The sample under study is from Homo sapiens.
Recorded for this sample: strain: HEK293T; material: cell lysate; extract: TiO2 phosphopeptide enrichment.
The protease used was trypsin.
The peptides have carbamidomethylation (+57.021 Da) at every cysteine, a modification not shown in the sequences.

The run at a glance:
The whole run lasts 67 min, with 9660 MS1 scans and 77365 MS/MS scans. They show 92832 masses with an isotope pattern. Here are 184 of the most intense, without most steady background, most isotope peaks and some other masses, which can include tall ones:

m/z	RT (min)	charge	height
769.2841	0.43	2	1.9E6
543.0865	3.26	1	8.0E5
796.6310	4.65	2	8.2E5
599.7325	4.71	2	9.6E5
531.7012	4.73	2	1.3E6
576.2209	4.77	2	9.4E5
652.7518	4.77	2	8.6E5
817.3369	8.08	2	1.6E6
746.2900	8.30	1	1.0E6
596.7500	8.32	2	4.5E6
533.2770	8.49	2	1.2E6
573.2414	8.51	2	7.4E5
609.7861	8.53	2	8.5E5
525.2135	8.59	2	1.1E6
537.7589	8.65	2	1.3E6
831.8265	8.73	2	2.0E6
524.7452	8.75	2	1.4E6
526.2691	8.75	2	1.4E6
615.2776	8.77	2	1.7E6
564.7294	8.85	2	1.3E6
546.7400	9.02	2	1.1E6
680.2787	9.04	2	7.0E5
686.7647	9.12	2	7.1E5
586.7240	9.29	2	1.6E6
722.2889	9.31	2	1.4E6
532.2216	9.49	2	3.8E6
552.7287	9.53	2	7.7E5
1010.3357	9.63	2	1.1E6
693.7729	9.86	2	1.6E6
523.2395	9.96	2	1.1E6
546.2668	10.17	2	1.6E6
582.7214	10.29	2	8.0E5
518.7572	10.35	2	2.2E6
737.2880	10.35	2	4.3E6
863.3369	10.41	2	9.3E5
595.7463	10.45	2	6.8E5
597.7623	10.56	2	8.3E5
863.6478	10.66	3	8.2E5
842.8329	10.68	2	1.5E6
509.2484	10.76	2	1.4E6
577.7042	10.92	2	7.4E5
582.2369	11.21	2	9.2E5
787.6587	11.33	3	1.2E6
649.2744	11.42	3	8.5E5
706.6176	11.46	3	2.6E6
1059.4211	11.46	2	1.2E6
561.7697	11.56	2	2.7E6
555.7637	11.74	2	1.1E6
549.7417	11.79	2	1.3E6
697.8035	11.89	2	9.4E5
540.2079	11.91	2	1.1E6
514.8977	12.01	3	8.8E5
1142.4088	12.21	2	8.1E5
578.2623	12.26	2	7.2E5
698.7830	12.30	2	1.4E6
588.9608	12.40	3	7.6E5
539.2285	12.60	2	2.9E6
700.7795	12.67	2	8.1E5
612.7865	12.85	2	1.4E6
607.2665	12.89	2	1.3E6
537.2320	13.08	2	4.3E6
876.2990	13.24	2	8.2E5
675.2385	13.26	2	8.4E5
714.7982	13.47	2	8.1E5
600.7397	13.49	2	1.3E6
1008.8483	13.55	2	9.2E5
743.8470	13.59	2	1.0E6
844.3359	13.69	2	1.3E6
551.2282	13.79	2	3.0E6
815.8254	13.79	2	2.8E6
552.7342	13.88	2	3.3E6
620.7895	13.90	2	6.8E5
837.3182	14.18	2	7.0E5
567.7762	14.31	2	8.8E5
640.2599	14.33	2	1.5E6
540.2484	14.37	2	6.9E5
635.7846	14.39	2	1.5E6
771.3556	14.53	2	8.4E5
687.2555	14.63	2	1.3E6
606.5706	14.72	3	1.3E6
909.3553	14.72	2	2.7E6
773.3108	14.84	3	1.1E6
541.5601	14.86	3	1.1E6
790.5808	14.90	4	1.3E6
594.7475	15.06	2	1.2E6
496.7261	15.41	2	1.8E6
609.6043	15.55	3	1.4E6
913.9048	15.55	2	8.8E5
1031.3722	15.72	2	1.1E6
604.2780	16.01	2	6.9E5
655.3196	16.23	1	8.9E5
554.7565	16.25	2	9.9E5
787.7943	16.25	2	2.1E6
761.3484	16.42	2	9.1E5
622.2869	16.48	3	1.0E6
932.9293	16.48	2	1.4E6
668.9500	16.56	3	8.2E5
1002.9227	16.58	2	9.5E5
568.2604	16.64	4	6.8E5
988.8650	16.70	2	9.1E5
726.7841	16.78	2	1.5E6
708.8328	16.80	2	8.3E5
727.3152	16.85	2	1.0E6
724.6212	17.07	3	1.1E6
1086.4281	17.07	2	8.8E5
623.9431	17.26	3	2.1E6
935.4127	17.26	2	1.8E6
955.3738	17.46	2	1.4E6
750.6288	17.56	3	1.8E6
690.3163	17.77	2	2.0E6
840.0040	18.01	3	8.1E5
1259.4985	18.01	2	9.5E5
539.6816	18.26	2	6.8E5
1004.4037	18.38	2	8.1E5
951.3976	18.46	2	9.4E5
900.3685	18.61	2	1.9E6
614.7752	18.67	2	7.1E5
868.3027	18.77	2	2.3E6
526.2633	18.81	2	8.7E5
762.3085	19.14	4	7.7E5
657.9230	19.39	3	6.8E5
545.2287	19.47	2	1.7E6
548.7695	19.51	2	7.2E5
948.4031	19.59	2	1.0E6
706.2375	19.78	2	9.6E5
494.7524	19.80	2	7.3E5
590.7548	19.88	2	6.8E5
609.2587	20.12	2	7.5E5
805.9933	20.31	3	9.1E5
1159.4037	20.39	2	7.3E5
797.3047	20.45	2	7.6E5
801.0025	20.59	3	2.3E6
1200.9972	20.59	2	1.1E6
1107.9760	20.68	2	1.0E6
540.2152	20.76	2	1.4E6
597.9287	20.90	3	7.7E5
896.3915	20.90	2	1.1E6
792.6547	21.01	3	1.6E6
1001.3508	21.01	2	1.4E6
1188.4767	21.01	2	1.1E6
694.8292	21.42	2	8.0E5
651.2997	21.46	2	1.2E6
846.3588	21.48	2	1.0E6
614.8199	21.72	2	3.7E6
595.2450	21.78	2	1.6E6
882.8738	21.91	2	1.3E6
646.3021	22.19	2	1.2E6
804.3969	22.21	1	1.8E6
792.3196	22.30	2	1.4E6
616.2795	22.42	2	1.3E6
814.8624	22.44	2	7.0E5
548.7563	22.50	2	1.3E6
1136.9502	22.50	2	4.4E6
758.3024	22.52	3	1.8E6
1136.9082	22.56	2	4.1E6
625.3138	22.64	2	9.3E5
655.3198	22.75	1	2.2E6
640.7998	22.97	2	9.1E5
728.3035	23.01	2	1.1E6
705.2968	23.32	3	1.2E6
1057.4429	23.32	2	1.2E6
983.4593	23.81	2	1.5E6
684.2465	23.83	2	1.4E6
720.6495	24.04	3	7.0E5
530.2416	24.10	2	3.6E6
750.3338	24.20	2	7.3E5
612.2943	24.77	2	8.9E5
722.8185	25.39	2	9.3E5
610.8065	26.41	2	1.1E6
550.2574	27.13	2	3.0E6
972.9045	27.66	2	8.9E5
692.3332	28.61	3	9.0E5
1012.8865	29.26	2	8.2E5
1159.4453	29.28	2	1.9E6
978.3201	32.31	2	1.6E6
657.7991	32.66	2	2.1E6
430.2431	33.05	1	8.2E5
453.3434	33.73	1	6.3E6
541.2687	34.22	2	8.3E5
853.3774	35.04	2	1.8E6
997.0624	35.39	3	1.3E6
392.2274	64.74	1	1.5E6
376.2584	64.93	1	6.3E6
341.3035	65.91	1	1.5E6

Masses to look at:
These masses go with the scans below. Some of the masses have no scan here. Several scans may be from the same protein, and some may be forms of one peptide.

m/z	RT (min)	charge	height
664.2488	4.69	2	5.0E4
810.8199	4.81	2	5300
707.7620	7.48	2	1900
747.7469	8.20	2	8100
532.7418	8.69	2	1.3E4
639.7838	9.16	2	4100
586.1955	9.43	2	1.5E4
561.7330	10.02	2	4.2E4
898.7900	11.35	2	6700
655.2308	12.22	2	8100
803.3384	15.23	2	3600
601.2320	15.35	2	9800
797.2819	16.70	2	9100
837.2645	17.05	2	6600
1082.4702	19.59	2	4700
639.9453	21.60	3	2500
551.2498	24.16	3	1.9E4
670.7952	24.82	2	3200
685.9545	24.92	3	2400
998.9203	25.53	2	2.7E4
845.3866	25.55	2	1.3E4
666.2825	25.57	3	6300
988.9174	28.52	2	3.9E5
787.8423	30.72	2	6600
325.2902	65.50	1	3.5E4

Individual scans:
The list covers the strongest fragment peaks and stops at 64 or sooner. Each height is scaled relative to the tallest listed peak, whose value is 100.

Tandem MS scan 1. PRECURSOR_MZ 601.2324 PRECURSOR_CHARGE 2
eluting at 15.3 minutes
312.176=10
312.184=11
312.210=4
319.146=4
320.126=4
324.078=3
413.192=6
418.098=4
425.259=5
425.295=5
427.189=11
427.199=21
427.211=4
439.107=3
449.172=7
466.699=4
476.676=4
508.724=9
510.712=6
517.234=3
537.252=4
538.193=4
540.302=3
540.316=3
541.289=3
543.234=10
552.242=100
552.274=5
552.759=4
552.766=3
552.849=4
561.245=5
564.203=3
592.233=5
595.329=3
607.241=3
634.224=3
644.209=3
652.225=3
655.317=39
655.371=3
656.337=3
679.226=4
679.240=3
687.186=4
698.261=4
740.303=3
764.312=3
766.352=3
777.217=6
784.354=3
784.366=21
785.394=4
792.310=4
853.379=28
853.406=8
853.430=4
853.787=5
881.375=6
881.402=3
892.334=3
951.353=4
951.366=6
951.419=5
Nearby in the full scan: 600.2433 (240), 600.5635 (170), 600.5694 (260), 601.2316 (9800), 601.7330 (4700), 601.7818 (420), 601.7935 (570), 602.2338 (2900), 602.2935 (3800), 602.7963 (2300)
Interpreted peaks: 312.176 = y2; 425.259 = y3; 655.317 = y5; 784.354 = y6; 951.353 = y7; 418.098 = b3; 766.352 = y6-H2O; 853.379 = y7-H3PO4; 427.189 = y7-H3PO4++; 508.724 = y8-H3PO4++; 320.126 = b3-H3PO4; 552.242 = precursor-H3PO4++
Candidate: SYS(+79.97)EDDIHR [confident, 99%]

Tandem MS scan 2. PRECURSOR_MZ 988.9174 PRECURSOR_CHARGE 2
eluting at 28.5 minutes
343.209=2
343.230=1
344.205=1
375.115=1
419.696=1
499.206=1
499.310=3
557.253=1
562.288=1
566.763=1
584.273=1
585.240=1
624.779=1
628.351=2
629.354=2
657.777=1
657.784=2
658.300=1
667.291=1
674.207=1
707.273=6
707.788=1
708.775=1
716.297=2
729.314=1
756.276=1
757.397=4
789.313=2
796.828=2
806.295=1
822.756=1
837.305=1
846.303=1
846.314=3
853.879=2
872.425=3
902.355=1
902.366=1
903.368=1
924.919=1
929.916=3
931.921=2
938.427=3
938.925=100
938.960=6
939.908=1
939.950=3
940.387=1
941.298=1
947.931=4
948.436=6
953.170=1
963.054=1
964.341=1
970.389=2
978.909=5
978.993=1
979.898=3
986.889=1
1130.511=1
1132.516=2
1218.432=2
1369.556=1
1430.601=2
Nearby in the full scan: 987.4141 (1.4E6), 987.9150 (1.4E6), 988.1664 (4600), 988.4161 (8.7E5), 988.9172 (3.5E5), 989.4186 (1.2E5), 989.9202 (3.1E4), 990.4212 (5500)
Interpreted peaks: 343.209 = y3; 940.387 = y8; 1218.432 = b10; 939.908 = precursor-H3PO4++; 979.898 = precursor-H2O++
Candidate: IRGMSNCSMT(+79.97)PMTSAPR [doubtful, 30%] or IRGMSNCS(+79.97)MTPMTSAPR [doubtful, 10%] or IRGMS(+79.97)NCSMTPMTSAPR [doubtful, 10%]

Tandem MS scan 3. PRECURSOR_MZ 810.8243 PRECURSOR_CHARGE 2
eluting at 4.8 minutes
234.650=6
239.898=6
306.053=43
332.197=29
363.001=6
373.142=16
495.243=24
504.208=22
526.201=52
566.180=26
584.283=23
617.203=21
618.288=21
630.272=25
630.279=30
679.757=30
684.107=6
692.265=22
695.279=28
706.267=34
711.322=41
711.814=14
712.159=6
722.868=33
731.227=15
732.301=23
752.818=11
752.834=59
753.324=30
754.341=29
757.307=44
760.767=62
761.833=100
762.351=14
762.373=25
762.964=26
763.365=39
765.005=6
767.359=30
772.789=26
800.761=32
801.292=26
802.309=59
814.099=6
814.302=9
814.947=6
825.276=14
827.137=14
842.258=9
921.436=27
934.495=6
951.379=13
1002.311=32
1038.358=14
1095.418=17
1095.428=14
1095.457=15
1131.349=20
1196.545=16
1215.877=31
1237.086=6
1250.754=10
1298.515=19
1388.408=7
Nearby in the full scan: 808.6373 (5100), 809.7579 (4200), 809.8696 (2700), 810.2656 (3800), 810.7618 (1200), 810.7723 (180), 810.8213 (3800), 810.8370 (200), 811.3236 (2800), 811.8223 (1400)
Interpreted peaks: 526.201 = y4; 951.379 = y9; 1095.418 = y11; 757.307 = b8; 1095.428 = b12; 761.833 = precursor-H3PO4++; 802.309 = precursor-NH3++
Candidate: TYSSSGSSGGSHPSS(+79.97)R [tentative, 50%] or TYSSSGSSGGSHPS(+79.97)SR [doubtful, 35%]

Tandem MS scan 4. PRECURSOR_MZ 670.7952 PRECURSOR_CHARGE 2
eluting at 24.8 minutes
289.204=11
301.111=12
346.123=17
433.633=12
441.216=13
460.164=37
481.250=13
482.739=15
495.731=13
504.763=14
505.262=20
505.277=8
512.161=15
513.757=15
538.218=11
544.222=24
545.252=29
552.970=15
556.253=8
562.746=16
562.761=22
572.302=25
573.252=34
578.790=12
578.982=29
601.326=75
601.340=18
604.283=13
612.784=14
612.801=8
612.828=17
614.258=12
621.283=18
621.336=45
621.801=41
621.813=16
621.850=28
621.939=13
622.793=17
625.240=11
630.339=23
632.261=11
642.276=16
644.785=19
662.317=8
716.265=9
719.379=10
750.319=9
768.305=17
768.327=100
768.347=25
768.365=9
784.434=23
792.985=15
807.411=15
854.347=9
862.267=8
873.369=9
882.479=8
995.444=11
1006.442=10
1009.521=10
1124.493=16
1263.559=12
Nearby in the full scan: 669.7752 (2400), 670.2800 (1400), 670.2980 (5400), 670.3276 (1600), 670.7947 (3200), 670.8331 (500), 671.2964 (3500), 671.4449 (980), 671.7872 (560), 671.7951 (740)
Interpreted peaks: 601.326 = y5; 768.327 = y6; 441.216 = y7++; 995.444 = y8; 1124.493 = y9; 562.746 = y9++; 346.123 = b3; 460.164 = b4; 573.252 = b5; 750.319 = y6-H2O; 513.757 = y9-H3PO4++; 642.276 = b6-H3PO4; 854.347 = b8-H3PO4; 545.252 = a5; 621.801 = precursor-H3PO4++
Candidate: SEENIS(+79.97)PDTIR [confident, 99%]

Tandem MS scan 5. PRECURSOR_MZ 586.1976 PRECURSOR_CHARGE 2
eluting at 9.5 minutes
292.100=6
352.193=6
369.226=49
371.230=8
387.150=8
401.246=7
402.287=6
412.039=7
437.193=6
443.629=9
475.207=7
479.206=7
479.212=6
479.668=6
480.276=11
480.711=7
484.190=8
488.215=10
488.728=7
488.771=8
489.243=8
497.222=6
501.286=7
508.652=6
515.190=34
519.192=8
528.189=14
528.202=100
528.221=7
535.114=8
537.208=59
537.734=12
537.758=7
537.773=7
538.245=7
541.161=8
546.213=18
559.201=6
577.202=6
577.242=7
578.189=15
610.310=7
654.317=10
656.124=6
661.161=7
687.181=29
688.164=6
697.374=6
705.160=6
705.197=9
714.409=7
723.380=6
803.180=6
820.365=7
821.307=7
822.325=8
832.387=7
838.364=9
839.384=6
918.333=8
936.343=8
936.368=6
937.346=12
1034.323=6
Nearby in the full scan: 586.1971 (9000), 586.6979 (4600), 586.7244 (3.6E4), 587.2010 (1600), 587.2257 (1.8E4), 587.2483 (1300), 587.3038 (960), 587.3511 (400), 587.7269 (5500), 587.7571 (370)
Interpreted peaks: 369.226 = y3; 1034.323 = y8; 535.114 = b4; 803.180 = b6; 352.193 = y3-NH3; 519.192 = y4-NH3; 654.317 = y6-H3PO4; 821.307 = y7-H3PO4; 936.343 = y8-H3PO4; 508.652 = y8-H2O++; 705.197 = b6-H3PO4; 537.208 = precursor-H3PO4++
Candidate: HDS(+79.97)DTS(+79.97)PPR [fairly confident, 90%] or HDS(+79.97)DT(+79.97)SPPR [doubtful, 5%]

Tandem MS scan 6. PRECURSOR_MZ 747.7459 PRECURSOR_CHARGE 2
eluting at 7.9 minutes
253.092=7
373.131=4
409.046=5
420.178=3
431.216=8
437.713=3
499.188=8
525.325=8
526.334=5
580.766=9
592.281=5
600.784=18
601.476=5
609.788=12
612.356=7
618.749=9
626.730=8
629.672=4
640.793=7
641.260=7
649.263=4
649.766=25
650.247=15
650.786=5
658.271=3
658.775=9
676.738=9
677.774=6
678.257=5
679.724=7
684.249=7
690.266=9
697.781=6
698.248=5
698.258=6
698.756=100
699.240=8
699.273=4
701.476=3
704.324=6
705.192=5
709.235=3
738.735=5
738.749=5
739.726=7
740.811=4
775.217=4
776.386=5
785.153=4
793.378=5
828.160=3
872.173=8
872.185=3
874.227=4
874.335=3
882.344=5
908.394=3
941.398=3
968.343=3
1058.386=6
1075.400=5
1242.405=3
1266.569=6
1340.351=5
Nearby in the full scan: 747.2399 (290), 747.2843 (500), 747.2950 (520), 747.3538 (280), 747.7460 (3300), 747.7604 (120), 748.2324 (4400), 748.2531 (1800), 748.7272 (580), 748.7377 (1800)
Interpreted peaks: 525.325 = y4; 793.378 = y6; 908.394 = y7; 1075.400 = y8; 1242.405 = y9; 253.092 = b2; 1058.386 = y8-NH3; 705.192 = b6-H3PO4; 785.153 = b6-H2O; 872.185 = b7-H3PO4; 698.756 = precursor-H3PO4++; 738.735 = precursor-H2O++
Candidate: HDS(+79.97)S(+79.97)DTS(+79.97)PPRR [tentative, 50%] or HDS(+79.97)S(+79.97)DT(+79.97)SPPRR [doubtful, 20%]

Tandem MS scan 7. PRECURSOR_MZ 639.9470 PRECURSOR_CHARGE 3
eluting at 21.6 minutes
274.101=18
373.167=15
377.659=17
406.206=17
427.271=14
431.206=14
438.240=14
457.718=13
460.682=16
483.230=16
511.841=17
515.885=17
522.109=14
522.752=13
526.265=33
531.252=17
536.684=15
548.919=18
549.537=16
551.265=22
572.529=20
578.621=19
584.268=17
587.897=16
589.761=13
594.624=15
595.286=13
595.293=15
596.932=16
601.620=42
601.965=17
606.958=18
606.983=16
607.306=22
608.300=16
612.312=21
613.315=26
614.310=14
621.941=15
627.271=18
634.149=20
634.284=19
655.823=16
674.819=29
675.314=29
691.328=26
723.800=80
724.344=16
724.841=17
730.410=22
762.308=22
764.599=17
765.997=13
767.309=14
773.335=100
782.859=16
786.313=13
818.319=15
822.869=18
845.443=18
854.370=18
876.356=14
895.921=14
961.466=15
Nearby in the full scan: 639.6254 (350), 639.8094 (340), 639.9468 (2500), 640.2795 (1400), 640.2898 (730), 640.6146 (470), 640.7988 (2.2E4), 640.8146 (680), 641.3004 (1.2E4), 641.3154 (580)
Interpreted peaks: 723.800 = y12++; 773.335 = y13++; 822.869 = y14++; 596.932 = y16+++; 274.101 = b3; 589.761 = y10-H3PO4++; 724.344 = y13-H3PO4++; 724.841 = y13-H3PO4++ iso1
Candidate: ESGVVAVS(+79.97)PEKSES(+79.97)PQK [tentative, 55%] or ESGVVAVSPEKS(+79.97)ES(+79.97)PQK [doubtful, 20%] or ESGVVAVS(+79.97)PEKS(+79.97)ESPQK [doubtful, 15%]

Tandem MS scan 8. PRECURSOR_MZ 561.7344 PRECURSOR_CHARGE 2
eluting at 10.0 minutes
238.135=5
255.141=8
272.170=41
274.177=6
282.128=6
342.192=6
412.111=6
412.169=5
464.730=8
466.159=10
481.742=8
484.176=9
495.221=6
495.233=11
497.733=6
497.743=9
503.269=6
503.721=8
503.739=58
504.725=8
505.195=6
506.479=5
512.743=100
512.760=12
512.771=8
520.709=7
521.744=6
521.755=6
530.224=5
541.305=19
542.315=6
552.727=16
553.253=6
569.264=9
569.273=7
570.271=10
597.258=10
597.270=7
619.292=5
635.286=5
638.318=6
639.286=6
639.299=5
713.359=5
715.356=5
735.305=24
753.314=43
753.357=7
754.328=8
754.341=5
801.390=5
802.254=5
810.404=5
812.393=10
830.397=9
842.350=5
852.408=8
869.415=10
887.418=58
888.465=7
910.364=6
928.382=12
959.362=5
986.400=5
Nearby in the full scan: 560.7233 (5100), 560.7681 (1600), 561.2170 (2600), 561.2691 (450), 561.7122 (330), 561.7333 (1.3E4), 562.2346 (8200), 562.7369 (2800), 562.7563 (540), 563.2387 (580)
Interpreted peaks: 272.170 = y2; 639.286 = y5; 754.328 = y6; 928.382 = y8; 484.176 = b5; 597.258 = b6; 255.141 = y2-NH3; 541.305 = y5-H3PO4; 412.169 = y7-H2O++; 830.397 = y8-H3PO4; 910.364 = y8-H2O; 887.418 = y9-H3PO4; 466.159 = b5-H2O; 753.314 = b8-H3PO4; 569.264 = a6; 512.743 = precursor-H3PO4++; 552.727 = precursor-H2O++
Candidate: HGSSDISS(+79.97)PR [confident, 98%]

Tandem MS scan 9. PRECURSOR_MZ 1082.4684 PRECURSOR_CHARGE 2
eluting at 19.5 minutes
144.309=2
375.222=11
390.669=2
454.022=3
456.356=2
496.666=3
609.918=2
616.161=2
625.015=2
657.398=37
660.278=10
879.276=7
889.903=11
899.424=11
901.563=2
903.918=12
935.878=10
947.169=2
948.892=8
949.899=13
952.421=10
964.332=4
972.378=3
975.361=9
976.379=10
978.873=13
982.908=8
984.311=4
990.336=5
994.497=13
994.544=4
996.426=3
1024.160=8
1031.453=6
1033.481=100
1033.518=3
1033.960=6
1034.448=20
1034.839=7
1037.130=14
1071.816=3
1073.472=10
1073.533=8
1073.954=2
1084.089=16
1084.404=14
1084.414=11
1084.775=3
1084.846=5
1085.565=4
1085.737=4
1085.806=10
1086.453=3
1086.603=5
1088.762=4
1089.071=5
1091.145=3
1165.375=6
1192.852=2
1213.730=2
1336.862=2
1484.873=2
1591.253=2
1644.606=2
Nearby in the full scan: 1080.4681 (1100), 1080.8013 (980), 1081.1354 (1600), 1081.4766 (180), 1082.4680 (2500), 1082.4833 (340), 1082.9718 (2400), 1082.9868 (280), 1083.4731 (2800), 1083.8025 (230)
Interpreted peaks: 375.222 = y3; 657.398 = y6; 1086.603 = y10; 1165.375 = b10; 1033.481 = precursor-H3PO4++; 1073.472 = precursor-H2O++; 1073.954 = precursor-NH3++
Candidate: T(+79.97)VS(+79.97)DNSLSNSRGEGKPDLK [doubtful, 15%] or T(+79.97)VSDNSLS(+79.97)NSRGEGKPDLK [doubtful, 15%] or T(+79.97)VSDNS(+79.97)LSNSRGEGKPDLK [doubtful, 10%] or T(+79.97)VSDNSLSNS(+79.97)RGEGKPDLK [doubtful, 5%]

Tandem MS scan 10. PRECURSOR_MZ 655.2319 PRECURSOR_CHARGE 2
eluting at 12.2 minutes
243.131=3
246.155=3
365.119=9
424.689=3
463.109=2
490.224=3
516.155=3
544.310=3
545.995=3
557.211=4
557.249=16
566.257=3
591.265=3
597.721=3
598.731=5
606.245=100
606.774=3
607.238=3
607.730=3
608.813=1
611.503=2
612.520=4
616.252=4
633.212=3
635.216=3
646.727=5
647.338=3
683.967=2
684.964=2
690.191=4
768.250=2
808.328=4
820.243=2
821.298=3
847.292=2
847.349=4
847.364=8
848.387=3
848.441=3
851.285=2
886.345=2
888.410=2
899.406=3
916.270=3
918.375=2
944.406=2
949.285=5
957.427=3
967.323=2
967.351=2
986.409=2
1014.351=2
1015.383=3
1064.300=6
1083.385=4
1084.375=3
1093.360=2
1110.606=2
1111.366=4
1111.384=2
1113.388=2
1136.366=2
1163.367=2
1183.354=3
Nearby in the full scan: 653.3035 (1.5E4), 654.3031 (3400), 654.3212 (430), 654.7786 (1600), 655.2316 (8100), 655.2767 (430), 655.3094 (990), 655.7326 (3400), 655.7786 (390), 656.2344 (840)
Interpreted peaks: 246.155 = y2; 490.224 = y4; 847.364 = y7; 1014.351 = y8; 820.243 = b6; 949.285 = b7; 1064.300 = b8; 1083.385 = y9-H3PO4; 1163.367 = y9-H2O; 365.119 = b3-H3PO4; 851.285 = b7-H3PO4; 606.245 = precursor-H3PO4++; 646.727 = precursor-NH3++
Candidate: KS(+79.97)S(+79.97)PEMEDAR [confident, 99%]

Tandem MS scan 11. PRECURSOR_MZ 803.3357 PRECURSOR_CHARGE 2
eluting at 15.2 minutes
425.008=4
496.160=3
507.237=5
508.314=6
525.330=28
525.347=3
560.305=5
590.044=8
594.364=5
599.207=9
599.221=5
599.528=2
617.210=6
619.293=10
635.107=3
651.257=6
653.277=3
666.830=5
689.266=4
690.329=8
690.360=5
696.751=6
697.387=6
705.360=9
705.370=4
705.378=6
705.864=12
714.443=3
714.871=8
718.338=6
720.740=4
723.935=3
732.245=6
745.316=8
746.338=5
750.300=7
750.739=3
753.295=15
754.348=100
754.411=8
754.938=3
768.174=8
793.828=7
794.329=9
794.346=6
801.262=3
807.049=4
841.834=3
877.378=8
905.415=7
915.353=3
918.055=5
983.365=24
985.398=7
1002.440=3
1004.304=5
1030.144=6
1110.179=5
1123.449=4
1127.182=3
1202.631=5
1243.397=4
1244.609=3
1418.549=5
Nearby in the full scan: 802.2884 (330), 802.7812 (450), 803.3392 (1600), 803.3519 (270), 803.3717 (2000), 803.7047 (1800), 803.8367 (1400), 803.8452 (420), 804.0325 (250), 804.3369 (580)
Interpreted peaks: 525.330 = y4; 599.207 = b5; 801.262 = b7; 983.365 = b9-H3PO4; 754.348 = precursor-H3PO4++; 794.329 = precursor-H2O++
Candidate: TKSS(+79.97)DSDLS(+79.97)PPRR [doubtful, 35%] or T(+79.97)KSSDSDLS(+79.97)PPRR [doubtful, 30%] or TKS(+79.97)SDSDLS(+79.97)PPRR [doubtful, 20%]

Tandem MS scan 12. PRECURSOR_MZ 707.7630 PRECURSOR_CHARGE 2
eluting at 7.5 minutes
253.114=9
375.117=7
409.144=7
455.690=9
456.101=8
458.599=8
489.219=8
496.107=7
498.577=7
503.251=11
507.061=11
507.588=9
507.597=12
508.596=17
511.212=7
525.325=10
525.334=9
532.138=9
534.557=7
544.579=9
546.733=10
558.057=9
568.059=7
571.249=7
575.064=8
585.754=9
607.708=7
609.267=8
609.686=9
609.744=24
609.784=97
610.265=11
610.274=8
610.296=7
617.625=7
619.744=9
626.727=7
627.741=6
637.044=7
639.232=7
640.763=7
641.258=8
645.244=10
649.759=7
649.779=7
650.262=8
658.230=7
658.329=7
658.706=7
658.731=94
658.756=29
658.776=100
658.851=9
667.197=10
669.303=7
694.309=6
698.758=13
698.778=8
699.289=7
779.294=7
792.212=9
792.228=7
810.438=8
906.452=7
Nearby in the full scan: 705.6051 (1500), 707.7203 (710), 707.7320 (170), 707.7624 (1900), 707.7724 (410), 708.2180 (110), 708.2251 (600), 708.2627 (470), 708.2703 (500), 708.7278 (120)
Interpreted peaks: 525.325 = y4; 639.232 = y10++; 810.438 = y7-H3PO4; 489.219 = y8-H3PO4++; 409.144 = b4-H3PO4; 792.212 = b7-H3PO4; 658.776 = precursor-H3PO4++; 698.758 = precursor-H2O++
Candidate: HDSS(+79.97)DTS(+79.97)PPRR [tentative, 50%] or HDS(+79.97)SDTS(+79.97)PPRR [doubtful, 10%] or HDSS(+79.97)DT(+79.97)SPPRR [doubtful, 10%] or HDSSDT(+79.97)S(+79.97)PPRR [doubtful, 10%]

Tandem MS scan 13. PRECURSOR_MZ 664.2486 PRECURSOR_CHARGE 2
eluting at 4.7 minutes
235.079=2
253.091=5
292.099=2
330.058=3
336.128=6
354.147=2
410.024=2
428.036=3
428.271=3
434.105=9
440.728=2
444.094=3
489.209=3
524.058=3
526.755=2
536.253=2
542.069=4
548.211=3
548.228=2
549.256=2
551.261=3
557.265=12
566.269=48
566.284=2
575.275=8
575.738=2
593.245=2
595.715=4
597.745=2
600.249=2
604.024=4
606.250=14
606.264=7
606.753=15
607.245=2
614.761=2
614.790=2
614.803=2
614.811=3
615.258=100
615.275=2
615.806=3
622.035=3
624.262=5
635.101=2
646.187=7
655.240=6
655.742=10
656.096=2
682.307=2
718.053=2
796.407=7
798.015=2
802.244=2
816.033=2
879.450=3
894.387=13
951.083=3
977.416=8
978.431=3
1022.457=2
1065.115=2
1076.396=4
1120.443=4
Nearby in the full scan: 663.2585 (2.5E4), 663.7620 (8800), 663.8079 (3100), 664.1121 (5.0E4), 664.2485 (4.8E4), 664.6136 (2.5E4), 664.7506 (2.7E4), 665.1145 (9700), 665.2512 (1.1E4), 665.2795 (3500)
Interpreted peaks: 428.271 = y3; 682.307 = y5; 894.387 = y7; 595.715 = y9++; 253.091 = b2; 434.105 = b3; 646.187 = b5; 796.407 = y7-H3PO4; 977.416 = y8-H3PO4; 489.209 = y8-H3PO4++; 235.079 = b2-H2O; 336.128 = b3-H3PO4; 548.211 = b5-H3PO4; 802.244 = b7-H3PO4; 615.258 = precursor-H3PO4++; 655.240 = precursor-H2O++; 655.742 = precursor-NH3++
Candidate: HDT(+79.97)PDSS(+79.97)PRR [leaning, 80%] or HDT(+79.97)PDS(+79.97)SPRR [doubtful, 20%]

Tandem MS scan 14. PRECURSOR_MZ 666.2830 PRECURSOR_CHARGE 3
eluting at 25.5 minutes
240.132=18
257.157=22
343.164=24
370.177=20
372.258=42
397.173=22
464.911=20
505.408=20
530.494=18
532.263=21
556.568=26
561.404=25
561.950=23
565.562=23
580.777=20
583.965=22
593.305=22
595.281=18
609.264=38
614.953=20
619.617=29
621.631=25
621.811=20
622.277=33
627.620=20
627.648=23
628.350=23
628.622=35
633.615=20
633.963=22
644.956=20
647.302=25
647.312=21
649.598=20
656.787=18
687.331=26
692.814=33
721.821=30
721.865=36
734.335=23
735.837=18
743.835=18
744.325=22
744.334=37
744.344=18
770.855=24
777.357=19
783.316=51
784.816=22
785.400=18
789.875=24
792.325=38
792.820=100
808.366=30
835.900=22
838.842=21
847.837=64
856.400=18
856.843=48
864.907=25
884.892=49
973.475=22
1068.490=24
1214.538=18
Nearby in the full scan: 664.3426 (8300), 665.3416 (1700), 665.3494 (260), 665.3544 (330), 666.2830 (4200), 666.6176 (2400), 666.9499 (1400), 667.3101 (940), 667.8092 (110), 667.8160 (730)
Interpreted peaks: 372.258 = y3; 785.400 = y6; 1214.538 = y10; 792.325 = y13++; 856.843 = y14++; 1068.490 = y9-NH3; 692.814 = y12-H3PO4++; 783.316 = y13-H2O++; 847.837 = y14-H2O++; 397.173 = b4-NH3; 257.157 = a3; 633.615 = precursor-H3PO4+++
Candidate: GNIETTS(+79.97)EDGQVFS(+79.97)PKK [leaning, 65%] or GNIETT(+79.97)SEDGQVFS(+79.97)PKK [doubtful, 20%]

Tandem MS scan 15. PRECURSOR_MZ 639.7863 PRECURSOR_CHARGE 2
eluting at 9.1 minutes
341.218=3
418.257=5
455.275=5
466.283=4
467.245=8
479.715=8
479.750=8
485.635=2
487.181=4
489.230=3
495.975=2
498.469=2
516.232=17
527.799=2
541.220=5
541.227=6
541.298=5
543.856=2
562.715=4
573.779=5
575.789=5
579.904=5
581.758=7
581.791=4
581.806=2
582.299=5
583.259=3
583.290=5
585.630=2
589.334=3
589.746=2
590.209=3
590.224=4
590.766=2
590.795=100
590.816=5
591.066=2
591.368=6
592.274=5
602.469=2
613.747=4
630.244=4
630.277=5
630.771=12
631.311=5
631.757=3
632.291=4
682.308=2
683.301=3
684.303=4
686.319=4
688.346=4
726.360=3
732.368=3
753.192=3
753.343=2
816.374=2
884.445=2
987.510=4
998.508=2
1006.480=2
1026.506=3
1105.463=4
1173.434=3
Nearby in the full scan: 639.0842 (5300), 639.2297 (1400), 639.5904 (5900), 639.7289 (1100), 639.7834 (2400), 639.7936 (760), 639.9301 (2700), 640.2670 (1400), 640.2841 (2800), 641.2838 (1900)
Interpreted peaks: 682.308 = y5; 684.303 = b7; 1006.480 = b10-H3PO4; 590.795 = precursor-H3PO4++; 630.771 = precursor-H2O++
Candidate: HGSSDISS(+79.97)PRR [leaning, 80%] or HGSSDIS(+79.97)SPRR [doubtful, 5%]

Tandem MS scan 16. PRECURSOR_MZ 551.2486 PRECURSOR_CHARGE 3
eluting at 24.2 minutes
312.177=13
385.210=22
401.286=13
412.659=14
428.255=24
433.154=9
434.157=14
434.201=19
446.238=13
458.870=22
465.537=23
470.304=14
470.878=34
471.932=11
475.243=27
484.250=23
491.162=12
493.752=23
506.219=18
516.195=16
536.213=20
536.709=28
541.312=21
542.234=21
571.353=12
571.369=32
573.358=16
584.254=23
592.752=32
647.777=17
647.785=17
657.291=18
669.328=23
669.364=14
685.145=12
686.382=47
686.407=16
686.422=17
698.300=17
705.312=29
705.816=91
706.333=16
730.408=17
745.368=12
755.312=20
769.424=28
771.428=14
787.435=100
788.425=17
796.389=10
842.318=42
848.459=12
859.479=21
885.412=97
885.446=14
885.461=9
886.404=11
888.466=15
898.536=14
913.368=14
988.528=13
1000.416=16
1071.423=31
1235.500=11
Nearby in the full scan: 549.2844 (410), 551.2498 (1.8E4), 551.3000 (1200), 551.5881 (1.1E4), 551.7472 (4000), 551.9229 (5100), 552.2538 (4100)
Interpreted peaks: 312.177 = y2; 842.318 = y6; 1071.423 = y9; 536.213 = y9++; 592.752 = y10++; 705.312 = y12++; 412.659 = y6-H2O++; 647.785 = y11-H2O++
Candidate: LEPQIASASEY(+79.97)AHR [fairly confident, 90%]

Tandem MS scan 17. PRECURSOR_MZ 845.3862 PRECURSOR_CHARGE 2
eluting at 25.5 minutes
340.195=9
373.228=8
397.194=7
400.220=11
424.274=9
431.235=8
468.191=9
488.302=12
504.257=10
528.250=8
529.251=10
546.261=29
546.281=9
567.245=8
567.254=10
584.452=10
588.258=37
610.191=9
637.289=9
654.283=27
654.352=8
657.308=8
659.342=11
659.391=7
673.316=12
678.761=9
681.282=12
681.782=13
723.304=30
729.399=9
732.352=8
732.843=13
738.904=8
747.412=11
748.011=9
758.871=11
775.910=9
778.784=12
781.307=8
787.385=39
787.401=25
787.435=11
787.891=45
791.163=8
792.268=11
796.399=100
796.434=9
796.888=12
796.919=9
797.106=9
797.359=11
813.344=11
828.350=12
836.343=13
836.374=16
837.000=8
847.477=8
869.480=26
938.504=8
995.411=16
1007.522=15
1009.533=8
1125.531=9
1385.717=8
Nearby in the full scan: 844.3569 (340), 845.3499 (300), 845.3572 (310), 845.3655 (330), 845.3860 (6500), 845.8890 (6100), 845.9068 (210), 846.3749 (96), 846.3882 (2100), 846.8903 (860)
Interpreted peaks: 431.235 = y3; 546.261 = y4; 659.342 = y5; 869.480 = y7; 567.254 = b5; 654.283 = b6; 528.250 = y4-H2O; 938.504 = y8-H3PO4; 732.352 = y13-H3PO4++; 723.304 = b7-H3PO4; 796.399 = precursor-H3PO4++; 836.374 = precursor-H2O++
Candidate: KTS(+79.97)AVSS(+79.97)PLLDQQR [tentative, 60%] or KT(+79.97)SAVSS(+79.97)PLLDQQR [doubtful, 25%] or KTSAVS(+79.97)S(+79.97)PLLDQQR [doubtful, 15%]

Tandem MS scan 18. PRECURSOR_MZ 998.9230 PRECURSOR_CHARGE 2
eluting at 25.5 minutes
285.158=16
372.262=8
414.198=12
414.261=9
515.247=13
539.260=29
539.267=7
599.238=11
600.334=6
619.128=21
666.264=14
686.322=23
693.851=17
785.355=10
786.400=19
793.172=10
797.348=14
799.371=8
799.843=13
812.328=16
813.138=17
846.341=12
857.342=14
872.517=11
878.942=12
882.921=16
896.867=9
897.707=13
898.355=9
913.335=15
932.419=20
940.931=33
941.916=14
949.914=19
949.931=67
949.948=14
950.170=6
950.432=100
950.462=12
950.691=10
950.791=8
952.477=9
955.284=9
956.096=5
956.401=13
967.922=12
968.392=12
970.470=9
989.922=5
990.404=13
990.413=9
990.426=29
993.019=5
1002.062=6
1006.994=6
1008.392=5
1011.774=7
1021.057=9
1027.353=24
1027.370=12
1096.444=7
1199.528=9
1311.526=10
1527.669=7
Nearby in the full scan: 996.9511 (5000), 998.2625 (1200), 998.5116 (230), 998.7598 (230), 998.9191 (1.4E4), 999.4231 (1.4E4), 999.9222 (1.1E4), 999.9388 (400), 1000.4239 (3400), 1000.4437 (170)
Interpreted peaks: 372.262 = y3; 539.260 = y4; 686.322 = y5; 970.470 = y8; 285.158 = b3; 414.198 = b4; 515.247 = b5; 1027.370 = b9; 1311.526 = b12; 952.477 = y8-H2O; 949.931 = precursor-H3PO4++; 989.922 = precursor-H2O++; 990.404 = precursor-NH3++; 950.432 = precursor-H3PO4++ iso1
Candidate: GNIETTS(+79.97)EDGQVFS(+79.97)PKK [tentative, 60%] or GNIETT(+79.97)SEDGQVFS(+79.97)PKK [doubtful, 25%]

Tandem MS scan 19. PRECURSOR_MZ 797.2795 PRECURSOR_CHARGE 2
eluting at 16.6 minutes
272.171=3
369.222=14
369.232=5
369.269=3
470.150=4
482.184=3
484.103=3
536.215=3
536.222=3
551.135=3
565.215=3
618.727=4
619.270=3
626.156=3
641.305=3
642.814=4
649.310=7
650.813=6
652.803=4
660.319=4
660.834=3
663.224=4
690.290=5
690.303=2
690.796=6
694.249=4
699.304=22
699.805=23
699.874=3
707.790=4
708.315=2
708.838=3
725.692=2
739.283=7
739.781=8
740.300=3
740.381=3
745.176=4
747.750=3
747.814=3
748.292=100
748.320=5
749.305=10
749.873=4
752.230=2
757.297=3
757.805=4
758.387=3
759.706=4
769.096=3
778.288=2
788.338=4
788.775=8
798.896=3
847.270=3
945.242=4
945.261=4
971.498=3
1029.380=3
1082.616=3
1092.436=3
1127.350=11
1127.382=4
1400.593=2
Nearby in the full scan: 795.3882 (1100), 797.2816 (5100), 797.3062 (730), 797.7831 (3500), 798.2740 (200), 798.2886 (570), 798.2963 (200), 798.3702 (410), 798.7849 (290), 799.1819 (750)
Interpreted peaks: 272.171 = y2; 369.222 = y3; 536.222 = y4; 649.310 = y5; 663.224 = b5; 945.242 = b7; 847.270 = b7-H3PO4; 1127.350 = b9-H3PO4; 748.292 = precursor-H3PO4++; 788.775 = precursor-NH3++
Candidate: HRS(+79.97)SDS(+79.97)DLS(+79.97)PPR [doubtful, 35%] or HRSS(+79.97)DS(+79.97)DLS(+79.97)PPR [doubtful, 30%]

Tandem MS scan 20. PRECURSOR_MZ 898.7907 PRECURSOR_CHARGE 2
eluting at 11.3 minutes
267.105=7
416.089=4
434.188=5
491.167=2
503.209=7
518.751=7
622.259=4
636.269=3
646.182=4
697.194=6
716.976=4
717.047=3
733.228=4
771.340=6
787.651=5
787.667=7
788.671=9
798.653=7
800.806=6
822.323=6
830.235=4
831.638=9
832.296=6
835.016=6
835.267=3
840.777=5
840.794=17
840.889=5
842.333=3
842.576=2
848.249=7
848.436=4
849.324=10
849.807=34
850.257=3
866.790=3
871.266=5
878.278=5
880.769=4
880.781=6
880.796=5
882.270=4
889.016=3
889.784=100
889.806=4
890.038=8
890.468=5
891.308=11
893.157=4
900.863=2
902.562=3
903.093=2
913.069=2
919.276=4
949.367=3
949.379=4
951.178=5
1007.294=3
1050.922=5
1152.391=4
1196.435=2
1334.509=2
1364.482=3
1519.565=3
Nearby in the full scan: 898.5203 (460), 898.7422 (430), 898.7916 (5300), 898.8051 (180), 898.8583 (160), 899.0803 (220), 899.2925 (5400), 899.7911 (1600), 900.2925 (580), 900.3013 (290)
Interpreted peaks: 434.188 = y4; 878.278 = y7; 267.105 = b2; 646.182 = b5; 733.228 = b6; 848.249 = b7; 919.276 = b8; 503.209 = y5-H3PO4; 416.089 = b3-H2O; 830.235 = b7-H2O; 849.807 = precursor-H3PO4++; 889.784 = precursor-H2O++
Candidate: EHS(+79.97)PDSDAYNS(+79.97)GDDK [tentative, 60%] or EHS(+79.97)PDSDAY(+79.97)NSGDDK [doubtful, 35%]

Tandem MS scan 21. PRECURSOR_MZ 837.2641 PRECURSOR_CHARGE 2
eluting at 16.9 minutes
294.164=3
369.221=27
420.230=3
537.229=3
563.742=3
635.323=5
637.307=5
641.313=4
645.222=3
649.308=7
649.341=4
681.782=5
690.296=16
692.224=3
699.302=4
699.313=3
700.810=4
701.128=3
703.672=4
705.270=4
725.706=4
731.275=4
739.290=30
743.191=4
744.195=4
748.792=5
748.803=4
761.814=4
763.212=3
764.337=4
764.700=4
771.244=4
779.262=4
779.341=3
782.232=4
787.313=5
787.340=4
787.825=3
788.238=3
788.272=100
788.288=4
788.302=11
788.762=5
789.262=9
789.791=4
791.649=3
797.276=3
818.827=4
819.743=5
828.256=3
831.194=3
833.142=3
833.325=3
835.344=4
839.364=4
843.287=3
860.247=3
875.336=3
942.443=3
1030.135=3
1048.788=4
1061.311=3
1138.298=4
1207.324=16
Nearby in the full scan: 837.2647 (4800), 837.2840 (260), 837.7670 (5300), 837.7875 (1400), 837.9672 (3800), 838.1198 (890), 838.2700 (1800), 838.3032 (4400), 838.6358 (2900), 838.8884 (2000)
Interpreted peaks: 369.221 = y3; 649.308 = y5; 764.337 = y6; 294.164 = b2; 743.191 = b5; 1138.298 = b8; 645.222 = b5-H3PO4; 1207.324 = b9-H3PO4; 788.272 = precursor-H3PO4++; 828.256 = precursor-H2O++
Candidate: HRS(+79.97)S(+79.97)DS(+79.97)DLS(+79.97)PPR [fairly confident, 95%]

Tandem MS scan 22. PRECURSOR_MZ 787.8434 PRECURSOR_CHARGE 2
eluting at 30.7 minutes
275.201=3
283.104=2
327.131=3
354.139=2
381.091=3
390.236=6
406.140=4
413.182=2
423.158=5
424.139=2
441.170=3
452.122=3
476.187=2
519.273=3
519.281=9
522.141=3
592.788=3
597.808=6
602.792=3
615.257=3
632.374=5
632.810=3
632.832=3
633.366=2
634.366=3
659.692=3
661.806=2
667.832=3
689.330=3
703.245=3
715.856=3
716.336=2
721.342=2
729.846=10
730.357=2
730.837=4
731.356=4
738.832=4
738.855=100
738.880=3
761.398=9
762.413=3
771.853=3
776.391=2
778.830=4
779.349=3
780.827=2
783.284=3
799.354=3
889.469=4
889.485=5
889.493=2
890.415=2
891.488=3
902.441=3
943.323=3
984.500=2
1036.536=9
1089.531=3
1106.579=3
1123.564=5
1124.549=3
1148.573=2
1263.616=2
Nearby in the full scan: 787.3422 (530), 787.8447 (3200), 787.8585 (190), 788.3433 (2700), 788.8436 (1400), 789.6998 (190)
Interpreted peaks: no ion series assigned
Candidate: unassigned

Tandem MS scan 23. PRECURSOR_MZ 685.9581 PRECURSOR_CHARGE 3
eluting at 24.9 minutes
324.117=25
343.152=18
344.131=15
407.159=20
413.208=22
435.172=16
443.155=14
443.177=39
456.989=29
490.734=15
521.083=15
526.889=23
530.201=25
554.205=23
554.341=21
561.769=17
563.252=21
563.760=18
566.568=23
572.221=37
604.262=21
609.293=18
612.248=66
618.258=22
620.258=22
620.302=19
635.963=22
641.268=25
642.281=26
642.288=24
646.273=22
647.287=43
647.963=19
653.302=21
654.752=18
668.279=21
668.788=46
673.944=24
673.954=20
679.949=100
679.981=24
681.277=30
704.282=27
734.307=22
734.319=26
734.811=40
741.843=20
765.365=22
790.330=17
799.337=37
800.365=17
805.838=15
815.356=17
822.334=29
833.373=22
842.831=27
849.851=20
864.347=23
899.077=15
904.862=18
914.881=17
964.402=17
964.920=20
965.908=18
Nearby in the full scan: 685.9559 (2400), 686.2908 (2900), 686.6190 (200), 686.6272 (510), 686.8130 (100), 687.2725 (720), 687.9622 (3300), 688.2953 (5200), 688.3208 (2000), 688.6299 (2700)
Interpreted peaks: 765.365 = y6; 490.734 = y9++; 612.248 = y10++; 668.788 = y11++; 734.307 = y12++; 964.402 = y16++; 833.373 = b7; 800.365 = y14-H3PO4++; 443.177 = b4-NH3; 572.221 = b5-NH3; 815.356 = b7-H2O; 653.302 = precursor-H3PO4+++; 679.949 = precursor-H2O+++
Candidate: QTETEMLY(+79.97)GSAPRT(+79.97)PSK [tentative, 50%] or QTETEMLY(+79.97)GSAPRTPS(+79.97)K [doubtful, 35%]

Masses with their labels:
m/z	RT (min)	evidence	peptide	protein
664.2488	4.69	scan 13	HDT(+79.97)PDSS(+79.97)PRR (site uncertain)	BUD13
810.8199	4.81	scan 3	TYSSSGSSGGSHPSS(+79.97)R (site uncertain)	ABI2
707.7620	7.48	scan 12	HDSS(+79.97)DTS(+79.97)PPRR (site uncertain)	BUD13
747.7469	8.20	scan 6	HDS(+79.97)S(+79.97)DTS(+79.97)PPRR (uncertain)	BUD13, if the peptide is right
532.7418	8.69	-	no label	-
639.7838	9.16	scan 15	HGSSDISS(+79.97)PRR (site uncertain)	BUD13
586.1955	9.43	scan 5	HDS(+79.97)DTS(+79.97)PPR (site uncertain)	BUD13
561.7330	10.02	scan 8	HGSSDISS(+79.97)PR	BUD13
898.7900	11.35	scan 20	EHS(+79.97)PDSDAYNS(+79.97)GDDK (site uncertain)	ZC3H13
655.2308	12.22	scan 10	KS(+79.97)S(+79.97)PEMEDAR	SPEN
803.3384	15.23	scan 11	TKSS(+79.97)DSDLS(+79.97)PPRR (site uncertain)	BUD13
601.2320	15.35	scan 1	SYS(+79.97)EDDIHR	YTHDF2 (or a close relative)
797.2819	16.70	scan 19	HRS(+79.97)SDS(+79.97)DLS(+79.97)PPR (only a guess)	BUD13, if the peptide is right
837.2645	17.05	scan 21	HRS(+79.97)S(+79.97)DS(+79.97)DLS(+79.97)PPR	BUD13
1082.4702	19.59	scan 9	T(+79.97)VS(+79.97)DNSLSNSRGEGKPDLK (only a guess)	FNBP1, if the peptide is right
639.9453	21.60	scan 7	ESGVVAVS(+79.97)PEKSES(+79.97)PQK (site uncertain)	SPEN
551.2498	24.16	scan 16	LEPQIASASEY(+79.97)AHR	PLIN3
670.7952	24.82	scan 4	SEENIS(+79.97)PDTIR	AHI1
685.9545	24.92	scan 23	QTETEMLY(+79.97)GSAPRT(+79.97)PSK (site uncertain)	PRC1
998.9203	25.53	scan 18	GNIETTS(+79.97)EDGQVFS(+79.97)PKK (site uncertain)	ZC3H13
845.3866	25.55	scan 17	KTS(+79.97)AVSS(+79.97)PLLDQQR (site uncertain)	ZC3H13
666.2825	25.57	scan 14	GNIETTS(+79.97)EDGQVFS(+79.97)PKK (site uncertain)	ZC3H13
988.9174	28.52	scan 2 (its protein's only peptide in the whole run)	IRGMSNCSMT(+79.97)PMTSAPR (only a guess)	C12orf54, if the peptide is right (rests on one peptide)
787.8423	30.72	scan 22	no label	-
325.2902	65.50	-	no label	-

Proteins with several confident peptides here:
- Scans 5, 8, 11, 12, 13, 15 and 21: 7 peptides of BUD13 homolog (BUD13, Q9BRD0). These scans cover residues 121-130, 170-178, 182-192, 233-243, 383-394 and 399-411 of its 619 residues. Scans 6 and 19 may belong here too.
- Scans 7 and 10: 2 peptides of Msx2-interacting protein (SPEN, Q96T58). These scans cover residues 1004-1013 and 2113-2129 of its 3664 residues.
- Scans 14, 17, 18 and 20: 3 peptides of Zinc finger CCCH domain-containing protein 13 (ZC3H13, Q5T200). These scans cover residues 236-249, 843-857 and 980-996 of its 1668 residues.